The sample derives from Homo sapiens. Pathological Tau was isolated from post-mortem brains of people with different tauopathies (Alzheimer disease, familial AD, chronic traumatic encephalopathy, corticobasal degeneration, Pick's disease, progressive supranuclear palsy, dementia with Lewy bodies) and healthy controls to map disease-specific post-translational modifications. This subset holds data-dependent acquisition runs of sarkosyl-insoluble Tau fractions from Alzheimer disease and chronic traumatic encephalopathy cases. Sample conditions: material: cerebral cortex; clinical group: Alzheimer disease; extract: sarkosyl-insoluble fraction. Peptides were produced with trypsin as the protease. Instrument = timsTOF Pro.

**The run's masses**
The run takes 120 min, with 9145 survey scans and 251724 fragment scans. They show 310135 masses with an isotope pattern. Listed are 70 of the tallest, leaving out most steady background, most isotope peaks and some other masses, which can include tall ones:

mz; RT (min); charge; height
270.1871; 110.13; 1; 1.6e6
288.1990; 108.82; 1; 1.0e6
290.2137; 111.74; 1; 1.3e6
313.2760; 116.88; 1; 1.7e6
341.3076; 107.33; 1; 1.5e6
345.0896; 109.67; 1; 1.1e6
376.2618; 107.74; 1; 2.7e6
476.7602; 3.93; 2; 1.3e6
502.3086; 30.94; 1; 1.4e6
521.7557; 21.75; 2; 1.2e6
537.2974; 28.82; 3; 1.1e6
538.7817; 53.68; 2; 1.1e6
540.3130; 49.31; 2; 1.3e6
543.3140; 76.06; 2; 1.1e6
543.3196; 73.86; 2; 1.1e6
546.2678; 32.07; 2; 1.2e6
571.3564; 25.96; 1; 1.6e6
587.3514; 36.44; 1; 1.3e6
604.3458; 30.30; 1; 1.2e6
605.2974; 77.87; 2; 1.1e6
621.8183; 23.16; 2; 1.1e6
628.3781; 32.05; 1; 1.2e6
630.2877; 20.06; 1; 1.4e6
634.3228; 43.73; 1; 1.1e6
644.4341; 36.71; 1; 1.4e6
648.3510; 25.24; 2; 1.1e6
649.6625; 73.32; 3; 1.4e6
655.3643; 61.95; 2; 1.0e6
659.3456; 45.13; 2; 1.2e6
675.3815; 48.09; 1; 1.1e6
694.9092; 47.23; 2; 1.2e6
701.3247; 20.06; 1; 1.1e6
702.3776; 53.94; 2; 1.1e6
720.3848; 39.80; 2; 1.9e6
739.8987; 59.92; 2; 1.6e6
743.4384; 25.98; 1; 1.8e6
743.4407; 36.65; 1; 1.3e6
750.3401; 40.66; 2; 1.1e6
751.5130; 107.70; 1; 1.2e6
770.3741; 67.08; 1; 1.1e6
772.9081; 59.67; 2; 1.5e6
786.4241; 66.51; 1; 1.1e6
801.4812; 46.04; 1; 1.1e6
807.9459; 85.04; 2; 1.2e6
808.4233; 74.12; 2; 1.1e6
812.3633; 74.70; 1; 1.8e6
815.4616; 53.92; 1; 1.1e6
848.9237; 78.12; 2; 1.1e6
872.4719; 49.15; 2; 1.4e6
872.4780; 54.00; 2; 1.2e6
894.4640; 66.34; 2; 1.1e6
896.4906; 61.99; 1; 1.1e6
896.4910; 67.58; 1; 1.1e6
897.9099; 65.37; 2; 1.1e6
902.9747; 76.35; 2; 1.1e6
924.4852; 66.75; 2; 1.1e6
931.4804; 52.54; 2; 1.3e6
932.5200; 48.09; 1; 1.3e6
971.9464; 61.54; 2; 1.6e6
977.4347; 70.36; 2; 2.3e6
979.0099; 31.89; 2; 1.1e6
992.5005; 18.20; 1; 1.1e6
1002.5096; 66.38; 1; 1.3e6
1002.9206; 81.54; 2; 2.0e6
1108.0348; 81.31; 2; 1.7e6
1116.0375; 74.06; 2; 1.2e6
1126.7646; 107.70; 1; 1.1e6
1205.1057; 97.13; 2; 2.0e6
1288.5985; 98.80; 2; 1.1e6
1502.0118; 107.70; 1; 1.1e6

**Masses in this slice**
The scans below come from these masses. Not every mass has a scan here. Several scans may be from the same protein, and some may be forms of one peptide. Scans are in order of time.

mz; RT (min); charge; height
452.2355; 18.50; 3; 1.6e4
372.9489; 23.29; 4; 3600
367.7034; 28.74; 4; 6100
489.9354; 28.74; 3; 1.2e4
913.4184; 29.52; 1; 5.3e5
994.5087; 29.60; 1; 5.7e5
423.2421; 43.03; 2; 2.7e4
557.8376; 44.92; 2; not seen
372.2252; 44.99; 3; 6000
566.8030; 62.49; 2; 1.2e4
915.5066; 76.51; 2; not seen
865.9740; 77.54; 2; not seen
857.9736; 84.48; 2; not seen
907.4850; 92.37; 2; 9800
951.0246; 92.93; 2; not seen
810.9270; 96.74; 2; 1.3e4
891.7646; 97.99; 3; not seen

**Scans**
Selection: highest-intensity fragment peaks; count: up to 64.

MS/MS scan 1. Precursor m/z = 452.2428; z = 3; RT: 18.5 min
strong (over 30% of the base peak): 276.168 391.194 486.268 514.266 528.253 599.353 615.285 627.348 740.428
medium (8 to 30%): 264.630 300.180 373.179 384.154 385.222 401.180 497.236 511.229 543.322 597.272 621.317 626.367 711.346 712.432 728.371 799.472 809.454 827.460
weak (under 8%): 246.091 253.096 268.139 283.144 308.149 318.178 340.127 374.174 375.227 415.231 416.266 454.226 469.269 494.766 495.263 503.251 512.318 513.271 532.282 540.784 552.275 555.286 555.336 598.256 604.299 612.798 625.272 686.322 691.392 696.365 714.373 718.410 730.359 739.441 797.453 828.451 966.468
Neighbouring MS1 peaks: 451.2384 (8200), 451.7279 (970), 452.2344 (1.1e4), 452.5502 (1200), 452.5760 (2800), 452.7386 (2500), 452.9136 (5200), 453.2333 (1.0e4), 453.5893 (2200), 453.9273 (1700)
Proposed peptide: IDREIISHDTR [very high, 99%]
From: NADH-cytochrome b5 reductase 3 (CYB5R3, P00387)
What each peak is: y(2) +TR (276.168), y(3) +D (391.194), y(4) +H (528.253), y(4) 2+ (264.630), y(5) +S (615.285), y(5) 2+ (308.149), y(6) +I (728.371), y(10) 2+ (621.317), b(3) +IDR (385.222), b(4) +E (514.266), b(5) +I (627.348), b(6) +I (740.428), b(7) +S (827.460), y(3)-H2O (373.179), y(3)-NH3 (374.174), y(4)-NH3 (511.229), y(5)-H2O (597.272), y(5)-NH3 (598.256), y(6)-NH3 (711.346), y(9)-NH3 2+ (555.286), y(10)-NH3 2+ (612.798), b(4)-NH3 (497.236), b(7)-H2O (809.454), a(4) (486.268), a(5) (599.353), a(6) (712.432), a(7) (799.472), int HD (253.096), int SHD (340.127), int DRE (401.180), int REII (512.318)

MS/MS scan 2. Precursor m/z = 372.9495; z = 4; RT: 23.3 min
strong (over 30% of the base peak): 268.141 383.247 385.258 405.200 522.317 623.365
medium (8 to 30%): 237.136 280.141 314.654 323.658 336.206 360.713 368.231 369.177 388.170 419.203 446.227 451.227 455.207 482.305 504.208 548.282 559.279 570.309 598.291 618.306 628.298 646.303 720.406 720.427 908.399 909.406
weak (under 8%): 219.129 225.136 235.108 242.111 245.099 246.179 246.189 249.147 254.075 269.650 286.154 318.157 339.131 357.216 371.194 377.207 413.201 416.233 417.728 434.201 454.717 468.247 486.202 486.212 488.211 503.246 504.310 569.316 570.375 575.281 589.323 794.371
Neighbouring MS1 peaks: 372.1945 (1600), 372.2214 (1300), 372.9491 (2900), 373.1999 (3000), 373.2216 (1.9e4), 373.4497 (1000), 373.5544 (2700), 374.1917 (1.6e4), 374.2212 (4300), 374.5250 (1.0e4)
Proposed peptide: [-18.0106]-ERHPGSFDVVHVK [moderate, 65%] / another sequence or form [very low, 35%]
From: Small ribosomal subunit protein eS4, X isoform (RPS4X, P62701) (or a close relative), if the peptide is right
What each peak is: y(2) +VK (246.179), y(3) +H (383.247), y(4) +V (482.305), b(2) +[-18.0106]-ER (268.141), b(3) +H (405.200), b(5) +PG (559.279), b(5) 2+ (280.141), b(6) +S (646.303), b(6) 2+ (323.658), b(8) +FD (908.399), b(3)-NH3 (388.170), b(6)-H2O (628.298), b(6)-H2O 2+ (314.654), a(3) (377.207), int VVH (336.206), int DVVH (451.227), int PGSFD (504.208), b(8) isotope (909.406)

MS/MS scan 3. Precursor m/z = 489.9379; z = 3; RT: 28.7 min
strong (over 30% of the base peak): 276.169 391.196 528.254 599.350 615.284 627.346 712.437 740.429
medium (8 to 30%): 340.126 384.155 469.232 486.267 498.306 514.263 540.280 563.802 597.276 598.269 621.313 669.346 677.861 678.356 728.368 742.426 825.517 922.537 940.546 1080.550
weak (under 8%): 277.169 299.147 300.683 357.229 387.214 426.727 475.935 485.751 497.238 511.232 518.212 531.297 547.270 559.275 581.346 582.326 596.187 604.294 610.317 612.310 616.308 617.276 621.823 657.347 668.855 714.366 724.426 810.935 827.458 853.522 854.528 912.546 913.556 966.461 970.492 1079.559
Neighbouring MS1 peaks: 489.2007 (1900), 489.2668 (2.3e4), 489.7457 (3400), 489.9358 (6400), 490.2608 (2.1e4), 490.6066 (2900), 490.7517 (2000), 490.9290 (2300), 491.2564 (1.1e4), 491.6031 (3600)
Against scan 1, this peptide measures about 113.09 Da heavier. The peaks in common include scan 1's y(2), y(3), y(4), y(5), y(6) and y(10) 2+. Shifted by that mass: scan 1's b(3) to 498.306 (b(4) here), b(4) to 627.346 (b(5) here), b(5) to 740.429 (b(6) here), b(6) to 853.522 (b(7) here), b(7) to 940.546 (b(8) here).
Proposed peptide: LIDREIISHDTR [very high, 99%]
From: NADH-cytochrome b5 reductase 3 (CYB5R3, P00387)
What each peak is: y(2) +TR (276.169), y(3) +D (391.196), y(4) +H (528.254), y(5) +S (615.284), y(6) +I (728.368), y(8) +EI (970.492), y(8) 2+ (485.751), y(9) 2+ +R (563.802), y(10) 2+ +D (621.313), y(11) 2+ +I (677.861), b(4) (498.306), b(5) +E (627.346), b(6) +I (740.429), b(7) +I (853.522), b(8) +S (940.546), y(4)-NH3 (511.232), y(5)-H2O (597.276), y(5)-NH3 (598.269), y(10)-H2O 2+ (612.310), y(11)-H2O 2+ (668.855), y(11)-NH3 2+ (669.346), b(5)-NH3 (610.317), b(8)-H2O (922.537), a(5) (599.350), a(6) (712.437), a(7) (825.517), a(8) (912.546), int SHD (340.126), int IDRE (514.263), a(8) isotope (913.556)

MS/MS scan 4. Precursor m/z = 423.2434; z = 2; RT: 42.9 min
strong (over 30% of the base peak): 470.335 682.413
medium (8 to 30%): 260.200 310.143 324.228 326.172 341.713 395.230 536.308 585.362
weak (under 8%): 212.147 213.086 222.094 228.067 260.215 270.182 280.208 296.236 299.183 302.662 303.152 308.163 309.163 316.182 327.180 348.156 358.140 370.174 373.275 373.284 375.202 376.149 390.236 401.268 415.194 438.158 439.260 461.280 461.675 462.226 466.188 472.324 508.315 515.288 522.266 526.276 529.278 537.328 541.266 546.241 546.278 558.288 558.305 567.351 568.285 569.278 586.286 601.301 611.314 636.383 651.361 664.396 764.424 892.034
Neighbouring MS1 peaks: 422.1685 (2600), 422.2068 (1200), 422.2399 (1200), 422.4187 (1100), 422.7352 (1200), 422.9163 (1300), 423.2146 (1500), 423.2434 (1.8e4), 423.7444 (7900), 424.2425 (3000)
Proposed peptide: YPDPLIK [high, 95%]
From: Small ribosomal subunit protein eS4, X isoform (RPS4X, P62701) (or a close relative)
What each peak is: y(2) +IK (260.200), y(3) +L (373.284), y(4) +P (470.335), y(5) +D (585.362), y(6) +P (682.413), y(6) 2+ (341.713), b(3) +YPD (376.149), b(5) +PL (586.286), y(5)-H2O (567.351), y(6)-H2O (664.396), b(3)-H2O (358.140), b(5)-H2O (568.285), a(3) (348.156), int PD (213.086), int PDP (310.143), int PLI (324.228), int DPL (326.172), int PDPLI (536.308)

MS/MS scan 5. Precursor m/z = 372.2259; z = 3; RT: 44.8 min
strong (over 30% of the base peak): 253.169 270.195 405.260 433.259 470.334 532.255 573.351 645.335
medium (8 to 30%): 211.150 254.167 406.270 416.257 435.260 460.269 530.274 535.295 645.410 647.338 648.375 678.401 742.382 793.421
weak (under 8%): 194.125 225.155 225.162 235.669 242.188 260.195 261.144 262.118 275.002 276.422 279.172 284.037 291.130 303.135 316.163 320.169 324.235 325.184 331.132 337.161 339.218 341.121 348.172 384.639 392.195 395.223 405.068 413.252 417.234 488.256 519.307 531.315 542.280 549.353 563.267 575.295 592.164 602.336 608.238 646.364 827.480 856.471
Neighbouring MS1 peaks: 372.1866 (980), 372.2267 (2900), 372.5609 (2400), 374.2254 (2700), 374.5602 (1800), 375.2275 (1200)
Against scan 4, the neutral mass is about 269.18 Da heavier. The peaks in common include that scan's y(2) and y(4). Shifted by that mass: that scan's b(3) to 645.335 (b(5) here).
Proposed peptide: IRYPDPLIK [high, 90%]
From: Small ribosomal subunit protein eS4, X isoform (RPS4X, P62701) (or a close relative)
What each peak is: y(2) +IK (260.195), y(4) +PL (470.334), y(4) 2+ (235.669), b(2) +IR (270.195), b(3) +Y (433.259), b(5) +PD (645.335), b(6) +P (742.382), y(2)-H2O (242.188), y(7)-H2O (827.480), b(2)-NH3 (253.169), a(3) (405.260), int RY (320.169)

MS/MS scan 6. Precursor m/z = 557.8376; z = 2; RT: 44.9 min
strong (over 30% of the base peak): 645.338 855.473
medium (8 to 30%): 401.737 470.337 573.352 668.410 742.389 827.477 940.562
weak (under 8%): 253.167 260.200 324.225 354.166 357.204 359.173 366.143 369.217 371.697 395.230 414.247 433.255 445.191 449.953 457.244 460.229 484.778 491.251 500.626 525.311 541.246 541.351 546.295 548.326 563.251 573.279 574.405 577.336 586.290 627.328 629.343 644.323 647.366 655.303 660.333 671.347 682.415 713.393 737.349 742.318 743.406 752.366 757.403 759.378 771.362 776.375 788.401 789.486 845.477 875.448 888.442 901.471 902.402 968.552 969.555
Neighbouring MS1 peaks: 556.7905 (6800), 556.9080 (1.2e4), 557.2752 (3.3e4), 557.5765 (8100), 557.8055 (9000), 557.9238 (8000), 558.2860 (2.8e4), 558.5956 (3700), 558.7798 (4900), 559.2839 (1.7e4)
The same neutral mass as scan 5, at another charge and at about the same time. Shared peaks include scan 5's b(3), b(5), b(6), y(2) and y(4).
Proposed peptide: IRYPDPLIK [very high, 99%]
From: Small ribosomal subunit protein eS4, X isoform (RPS4X, P62701) (or a close relative)
What each peak is: y(2) +IK (260.200), y(4) +PL (470.337), y(6) +PD (682.415), y(7) +Y (845.477), b(3) +IRY (433.255), b(5) +PD (645.338), b(6) +P (742.389), b(6) 2+ (371.697), b(7) +L (855.473), b(8) +I (968.552), b(8) 2+ (484.778), y(7)-H2O (827.477), b(2)-NH3 (253.167), b(5)-H2O (627.328), a(8) (940.562)

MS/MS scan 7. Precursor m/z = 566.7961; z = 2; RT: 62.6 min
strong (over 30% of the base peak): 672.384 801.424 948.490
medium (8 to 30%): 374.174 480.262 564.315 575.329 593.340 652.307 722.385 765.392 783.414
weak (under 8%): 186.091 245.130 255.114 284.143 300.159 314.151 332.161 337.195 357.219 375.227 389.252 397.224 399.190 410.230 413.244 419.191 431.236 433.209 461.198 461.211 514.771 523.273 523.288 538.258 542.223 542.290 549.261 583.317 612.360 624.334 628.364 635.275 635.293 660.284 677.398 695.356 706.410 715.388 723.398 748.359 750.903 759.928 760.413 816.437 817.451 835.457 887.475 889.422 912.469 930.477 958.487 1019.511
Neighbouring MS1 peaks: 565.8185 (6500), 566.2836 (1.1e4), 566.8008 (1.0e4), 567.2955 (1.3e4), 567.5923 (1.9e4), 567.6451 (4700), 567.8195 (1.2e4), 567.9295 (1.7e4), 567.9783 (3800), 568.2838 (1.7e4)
Proposed peptide: SPFEPWITR [very high, 99%]
From: NADH dehydrogenase [ubiquinone] 1 alpha subcomplex subunit 9, mitochondrial (NDUFA9, Q16795)
What each peak is: y(3) +ITR (389.252), y(4) +W (575.329), y(5) +P (672.384), y(6) +E (801.424), y(7) +F (948.490), y(8) 2+ +P (523.273), b(3) +SPF (332.161), b(4) +E (461.198), y(6)-H2O (783.414), y(7)-H2O (930.477), y(8)-NH3 2+ (514.771), b(3)-H2O (314.151), a(4) (433.209), int PF (245.130), int PWI (397.224)

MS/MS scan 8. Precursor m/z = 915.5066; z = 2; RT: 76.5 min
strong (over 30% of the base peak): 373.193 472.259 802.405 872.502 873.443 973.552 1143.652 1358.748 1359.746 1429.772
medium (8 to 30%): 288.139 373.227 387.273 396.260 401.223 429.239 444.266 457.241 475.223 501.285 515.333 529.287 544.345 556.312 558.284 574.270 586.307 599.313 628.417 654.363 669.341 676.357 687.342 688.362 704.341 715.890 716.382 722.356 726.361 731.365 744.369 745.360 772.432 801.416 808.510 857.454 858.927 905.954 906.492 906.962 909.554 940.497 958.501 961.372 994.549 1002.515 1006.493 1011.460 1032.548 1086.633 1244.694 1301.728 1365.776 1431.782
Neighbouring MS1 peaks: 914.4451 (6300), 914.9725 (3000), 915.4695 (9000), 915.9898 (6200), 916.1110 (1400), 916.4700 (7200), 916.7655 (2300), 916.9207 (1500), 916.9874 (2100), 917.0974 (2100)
Proposed peptide: VGMIAGGTGITPM[+15.9949]LQVIR [moderate, 80%] / VGMIAGGTGITP[+15.9949]MLQVIR [very low, 20%]
Too few site-determining ions to place the modification firmly.
From: NADH-cytochrome b5 reductase 3 (CYB5R3, P00387)
What each peak is for the leading candidate: y(3) +VIR (387.273), y(4) +Q (515.333), y(5) +L (628.417), y(7) +PM[+15.9949] (872.502), y(8) +T (973.552), y(9) +I (1086.633), y(10) +G (1143.652), y(11) +T (1244.694), y(12) +G (1301.728), y(13) +G (1358.748), y(14) +A (1429.772), b(3) +VGM (288.139), b(4) +I (401.223), b(5) +A (472.259), b(6) +G (529.287), b(7) +G (586.307), b(8) +T (687.342), b(9) +G (744.369), b(10) +I (857.454), b(11) +T (958.501), y(7)-CH4SO (808.510), y(8)-CH4SO (909.554), b(8)-H2O (669.341), b(9)-H2O (726.361), b(11)-H2O (940.497), a(4) (373.227), a(5) (444.266), a(6) (501.285), a(9) (716.382), parent-H2O 2+ (906.492), int GMIA (373.193), y(13) isotope (1359.746)

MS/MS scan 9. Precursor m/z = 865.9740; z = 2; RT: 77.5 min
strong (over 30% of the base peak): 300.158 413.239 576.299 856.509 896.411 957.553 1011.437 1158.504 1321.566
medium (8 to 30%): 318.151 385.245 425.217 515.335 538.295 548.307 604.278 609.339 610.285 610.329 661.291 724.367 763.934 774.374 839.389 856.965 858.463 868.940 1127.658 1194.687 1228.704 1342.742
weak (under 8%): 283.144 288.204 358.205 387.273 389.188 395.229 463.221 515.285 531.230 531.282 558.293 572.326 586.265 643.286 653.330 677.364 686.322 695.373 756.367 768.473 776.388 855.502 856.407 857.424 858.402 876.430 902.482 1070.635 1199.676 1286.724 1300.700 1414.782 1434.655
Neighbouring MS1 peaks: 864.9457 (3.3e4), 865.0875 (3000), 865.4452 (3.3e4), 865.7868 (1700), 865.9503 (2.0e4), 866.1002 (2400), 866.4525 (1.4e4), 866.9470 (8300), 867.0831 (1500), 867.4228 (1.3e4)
Proposed peptide: GM[+15.9949]IAGGTGITPMLQVIR [very high, 99%]
From: NADH-cytochrome b5 reductase 3 (CYB5R3, P00387)
What each peak is: y(2) +IR (288.204), y(3) +V (387.273), y(4) +Q (515.335), y(7) +PML (856.509), y(8) +T (957.553), y(9) +I (1070.635), y(10) +G (1127.658), y(11) +T (1228.704), y(13) +GG (1342.742), y(15) 2+ +IA (763.934), b(3) +GM[+15.9949]I (318.151), b(4) +A (389.188), b(7) +GGT (604.278), b(8) +G (661.291), b(9) +I (774.374), b(7)-H2O (586.265), b(8)-H2O (643.286), b(9)-H2O (756.367), b(10)-H2O (857.424), parent-H2O 2+ (856.965)

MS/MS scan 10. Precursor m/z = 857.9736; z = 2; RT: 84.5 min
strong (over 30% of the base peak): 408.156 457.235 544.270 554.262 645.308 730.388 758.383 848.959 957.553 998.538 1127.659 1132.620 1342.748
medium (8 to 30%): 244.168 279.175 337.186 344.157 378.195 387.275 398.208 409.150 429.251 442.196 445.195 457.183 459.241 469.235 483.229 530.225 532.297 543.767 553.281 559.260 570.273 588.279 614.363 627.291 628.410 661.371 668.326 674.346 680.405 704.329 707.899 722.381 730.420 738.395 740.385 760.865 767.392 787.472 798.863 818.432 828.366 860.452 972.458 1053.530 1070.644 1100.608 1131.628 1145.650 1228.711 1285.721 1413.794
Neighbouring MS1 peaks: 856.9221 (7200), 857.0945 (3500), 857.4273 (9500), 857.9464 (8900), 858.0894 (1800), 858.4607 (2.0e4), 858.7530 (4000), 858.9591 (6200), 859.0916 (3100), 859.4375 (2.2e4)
Compared with scan 9, this peptide measures about 16.00 Da lighter. The peaks in common include scan 9's y(3), y(8), y(9), y(10), y(11) and y(13). Shifted by that mass: that scan's b(7) to 588.279, b(9) to 758.383.
Proposed peptide: GMIAGGTGITPMLQVIR [very high, 99%]
From: NADH-cytochrome b5 reductase 3 (CYB5R3, P00387)
What each peak is: y(3) +VIR (387.275), y(5) +LQ (628.410), y(8) +TPM (957.553), y(9) +I (1070.644), y(10) +G (1127.659), y(11) +T (1228.711), y(12) +G (1285.721), y(13) +G (1342.748), y(14) +A (1413.794), b(7) (588.279), b(8) +G (645.308), b(9) +I (758.383), b(7)-H2O (570.273), b(8)-H2O (627.291), b(9)-H2O (740.385), a(9) (730.388), parent-H2O 2+ (848.959)

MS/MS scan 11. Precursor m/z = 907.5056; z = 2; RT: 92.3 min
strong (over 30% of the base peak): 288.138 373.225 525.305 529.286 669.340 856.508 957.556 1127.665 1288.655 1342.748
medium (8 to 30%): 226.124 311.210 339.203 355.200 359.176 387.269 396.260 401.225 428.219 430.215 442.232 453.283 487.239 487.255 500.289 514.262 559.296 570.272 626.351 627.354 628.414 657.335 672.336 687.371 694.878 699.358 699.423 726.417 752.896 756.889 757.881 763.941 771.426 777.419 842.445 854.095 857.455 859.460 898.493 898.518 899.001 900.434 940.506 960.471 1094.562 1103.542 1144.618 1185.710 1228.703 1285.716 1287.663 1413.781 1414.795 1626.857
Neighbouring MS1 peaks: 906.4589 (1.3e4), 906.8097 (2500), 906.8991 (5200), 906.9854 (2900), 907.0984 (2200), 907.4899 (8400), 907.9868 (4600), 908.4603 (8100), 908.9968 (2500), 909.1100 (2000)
Relative to scan 10, the neutral mass is about 99.06 Da heavier. Shared peaks include scan 10's y(3), y(5), y(8), y(10), y(11), y(12), y(13) and y(14). Moved by the same mass: that scan's b(9) to 857.455 (b(10) here).
Proposed peptide: VGMIAGGTGITPMLQVIR [very high, 99%]
From: NADH-cytochrome b5 reductase 3 (CYB5R3, P00387)
What each peak is: y(3) +VIR (387.269), y(5) +LQ (628.414), y(7) +PM (856.508), y(8) +T (957.556), y(10) +GI (1127.665), y(11) +T (1228.703), y(12) +G (1285.716), y(13) +G (1342.748), y(14) +A (1413.781), y(15) 2+ +I (763.941), b(3) +VGM (288.138), b(4) +I (401.225), b(6) +AG (529.286), b(10) (857.455), b(8)-H2O (669.340), b(11)-H2O (940.506), a(4) (373.225), parent-H2O 2+ (898.493), parent-NH3 2+ (899.001), y(14) isotope (1414.795)

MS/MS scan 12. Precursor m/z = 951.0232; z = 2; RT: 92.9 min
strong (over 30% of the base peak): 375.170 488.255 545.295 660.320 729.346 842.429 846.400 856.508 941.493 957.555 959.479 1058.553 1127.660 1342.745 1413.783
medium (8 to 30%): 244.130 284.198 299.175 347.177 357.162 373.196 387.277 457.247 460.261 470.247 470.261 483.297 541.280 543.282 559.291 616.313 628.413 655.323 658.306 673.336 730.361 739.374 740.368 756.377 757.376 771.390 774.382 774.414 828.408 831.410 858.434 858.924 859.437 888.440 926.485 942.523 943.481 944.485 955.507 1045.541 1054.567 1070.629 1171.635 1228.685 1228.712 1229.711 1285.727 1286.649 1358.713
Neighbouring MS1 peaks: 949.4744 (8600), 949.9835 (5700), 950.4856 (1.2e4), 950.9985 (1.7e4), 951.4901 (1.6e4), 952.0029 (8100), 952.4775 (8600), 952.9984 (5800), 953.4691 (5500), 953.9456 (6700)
Against scan 11, the neutral mass is about 87.04 Da heavier. Shared peaks include that scan's y(5), y(7), y(8), y(10), y(11), y(12), y(13) and y(14). Moved by the same mass: that scan's b(3) to 375.170 (b(4) here), b(4) to 488.255 (b(5) here), b(6) to 616.313 (b(7) here), b(10) to 944.485 (b(11) here).
Proposed peptide: SVGMIAGGTGITPMLQVIR [very high, 99%]
From: NADH-cytochrome b5 reductase 3 (CYB5R3, P00387)
What each peak is: y(3) +VIR (387.277), y(5) +LQ (628.413), y(7) +PM (856.508), y(8) +T (957.555), y(9) +I (1070.629), y(10) +G (1127.660), y(11) +T (1228.712), y(12) +G (1285.727), y(13) +G (1342.745), y(14) +A (1413.783), b(3) +SVG (244.130), b(4) +M (375.170), b(5) +I (488.255), b(6) +A (559.291), b(7) +G (616.313), b(8) +G (673.336), b(9) +T (774.382), b(10) +G (831.410), b(11) +I (944.485), b(12) +T (1045.541), b(4)-H2O (357.162), b(5)-H2O (470.247), b(6)-H2O (541.280), b(8)-H2O (655.323), b(9)-H2O (756.377), b(11)-H2O (926.485), a(4) (347.177), a(5) (460.261), parent-NH3 2+ (942.523)

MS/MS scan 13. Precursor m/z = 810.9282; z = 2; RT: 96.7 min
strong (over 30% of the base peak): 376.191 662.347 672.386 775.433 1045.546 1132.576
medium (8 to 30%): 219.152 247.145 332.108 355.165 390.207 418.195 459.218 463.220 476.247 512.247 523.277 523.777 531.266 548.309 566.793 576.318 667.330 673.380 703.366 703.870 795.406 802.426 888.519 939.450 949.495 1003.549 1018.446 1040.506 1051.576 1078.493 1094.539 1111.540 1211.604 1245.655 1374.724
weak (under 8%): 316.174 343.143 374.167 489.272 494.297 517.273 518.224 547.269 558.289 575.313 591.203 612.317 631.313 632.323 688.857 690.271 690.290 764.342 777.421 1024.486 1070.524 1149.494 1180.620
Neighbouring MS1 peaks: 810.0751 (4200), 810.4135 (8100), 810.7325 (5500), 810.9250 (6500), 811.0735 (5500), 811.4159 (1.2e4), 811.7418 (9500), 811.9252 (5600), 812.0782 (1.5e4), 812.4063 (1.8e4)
Proposed peptide: VFEISPFEPWITR [high, 90%]
From: NADH dehydrogenase [ubiquinone] 1 alpha subcomplex subunit 9, mitochondrial (NDUFA9, Q16795)
What each peak is: y(5) (672.386), y(8) +PFE (1045.546), y(8) 2+ (523.277), y(9) +S (1132.576), y(9) 2+ (566.793), y(10) +I (1245.655), y(11) +E (1374.724), b(2) +VF (247.145), b(3) +E (376.191), b(4) +I (489.272), b(5)-H2O (558.289), a(2) (219.152), parent-NH3 2+ (802.426), y(8) 2+ isotope (523.777)
Likely interfering peptide: TSYTLTDLEPGAEYIISVTAER, 3+, precursor 810.41. Ions: y(4) (476.247), y(5) (575.313), y(6) (662.347), b(6) (667.330), y(7) (775.433), y(8) (888.519), b(9) (1024.486), y(9) (1051.576), y(10) (1180.620)

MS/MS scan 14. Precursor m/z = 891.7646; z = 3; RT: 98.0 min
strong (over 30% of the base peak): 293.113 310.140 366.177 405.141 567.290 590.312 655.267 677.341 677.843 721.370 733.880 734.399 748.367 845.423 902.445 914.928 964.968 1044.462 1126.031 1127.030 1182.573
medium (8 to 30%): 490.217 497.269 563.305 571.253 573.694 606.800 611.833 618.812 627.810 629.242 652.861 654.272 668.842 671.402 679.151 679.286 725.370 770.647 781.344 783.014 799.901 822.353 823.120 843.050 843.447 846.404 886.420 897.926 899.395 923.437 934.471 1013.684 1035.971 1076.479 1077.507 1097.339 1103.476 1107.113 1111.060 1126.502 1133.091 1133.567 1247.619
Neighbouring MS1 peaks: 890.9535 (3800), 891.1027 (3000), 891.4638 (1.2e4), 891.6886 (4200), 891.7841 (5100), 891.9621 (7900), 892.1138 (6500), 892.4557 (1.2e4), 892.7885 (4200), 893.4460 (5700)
Proposed peptide: DHLPPPEEEPLVLMC[+71.0371]GPPPMIQY [very high, 99%]
From: NADH-cytochrome b5 reductase 3 (CYB5R3, P00387)
What each peak is: y(2) +QY (310.140), y(6) (748.367), y(7) +P (845.423), y(8) +G (902.445), y(9) +C[+71.0371] (1076.479), b(3) +DHL (366.177), b(9) (1044.462), b(10) 2+ +P (571.253), b(11) 2+ +L (627.810), b(12) 2+ +V (677.341), b(13) 2+ +L (733.880), b(15) 2+ +MC[+71.0371] (886.420), b(16) 2+ +G (914.928), b(20) 2+ (1126.031), b(21) 2+ +I (1182.573), y(2)-NH3 (293.113), b(12) 2+ isotope (677.843)

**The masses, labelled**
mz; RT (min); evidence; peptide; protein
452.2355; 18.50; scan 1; IDREIISHDTR; CYB5R3
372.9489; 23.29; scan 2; [-18.0106]-ERHPGSFDVVHVK (uncertain); RPS4X (or a close relative), if the peptide is right
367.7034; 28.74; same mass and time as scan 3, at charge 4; LIDREIISHDTR; CYB5R3
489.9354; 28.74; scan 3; LIDREIISHDTR; CYB5R3
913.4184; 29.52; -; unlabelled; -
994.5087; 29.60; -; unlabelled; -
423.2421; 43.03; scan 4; YPDPLIK; RPS4X (or a close relative)
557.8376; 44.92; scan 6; IRYPDPLIK; RPS4X (or a close relative)
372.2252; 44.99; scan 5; IRYPDPLIK; RPS4X (or a close relative)
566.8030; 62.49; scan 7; SPFEPWITR; NDUFA9
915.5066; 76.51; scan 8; VGMIAGGTGITPM[+15.9949]LQVIR (site uncertain); CYB5R3
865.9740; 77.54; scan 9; GM[+15.9949]IAGGTGITPMLQVIR; CYB5R3
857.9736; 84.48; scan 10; GMIAGGTGITPMLQVIR; CYB5R3
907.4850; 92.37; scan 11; VGMIAGGTGITPMLQVIR; CYB5R3
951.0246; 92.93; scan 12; SVGMIAGGTGITPMLQVIR; CYB5R3
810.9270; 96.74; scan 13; VFEISPFEPWITR; NDUFA9
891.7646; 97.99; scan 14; DHLPPPEEEPLVLMC[+71.0371]GPPPMIQY; CYB5R3

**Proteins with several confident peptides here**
- Scans 1, 3, 8, 9, 10, 11, 12 and 14: 6 peptides of NADH-cytochrome b5 reductase 3 (CYB5R3, P00387). These scans cover residues 47-58, 174-192 and 260-282 of its 301 residues.
- Scans 4, 5 and 6: 2 peptides of Small ribosomal subunit protein eS4, X isoform (RPS4X, P62701). These scans cover residues 147-155 of its 263 residues. Each could also come from a close relative. Scan 2 may belong here too.
- Scans 7 and 13: 2 peptides of NADH dehydrogenase [ubiquinone] 1 alpha subcomplex subunit 9, mitochondrial (NDUFA9, Q16795). These scans cover residues 304-316 of its 377 residues.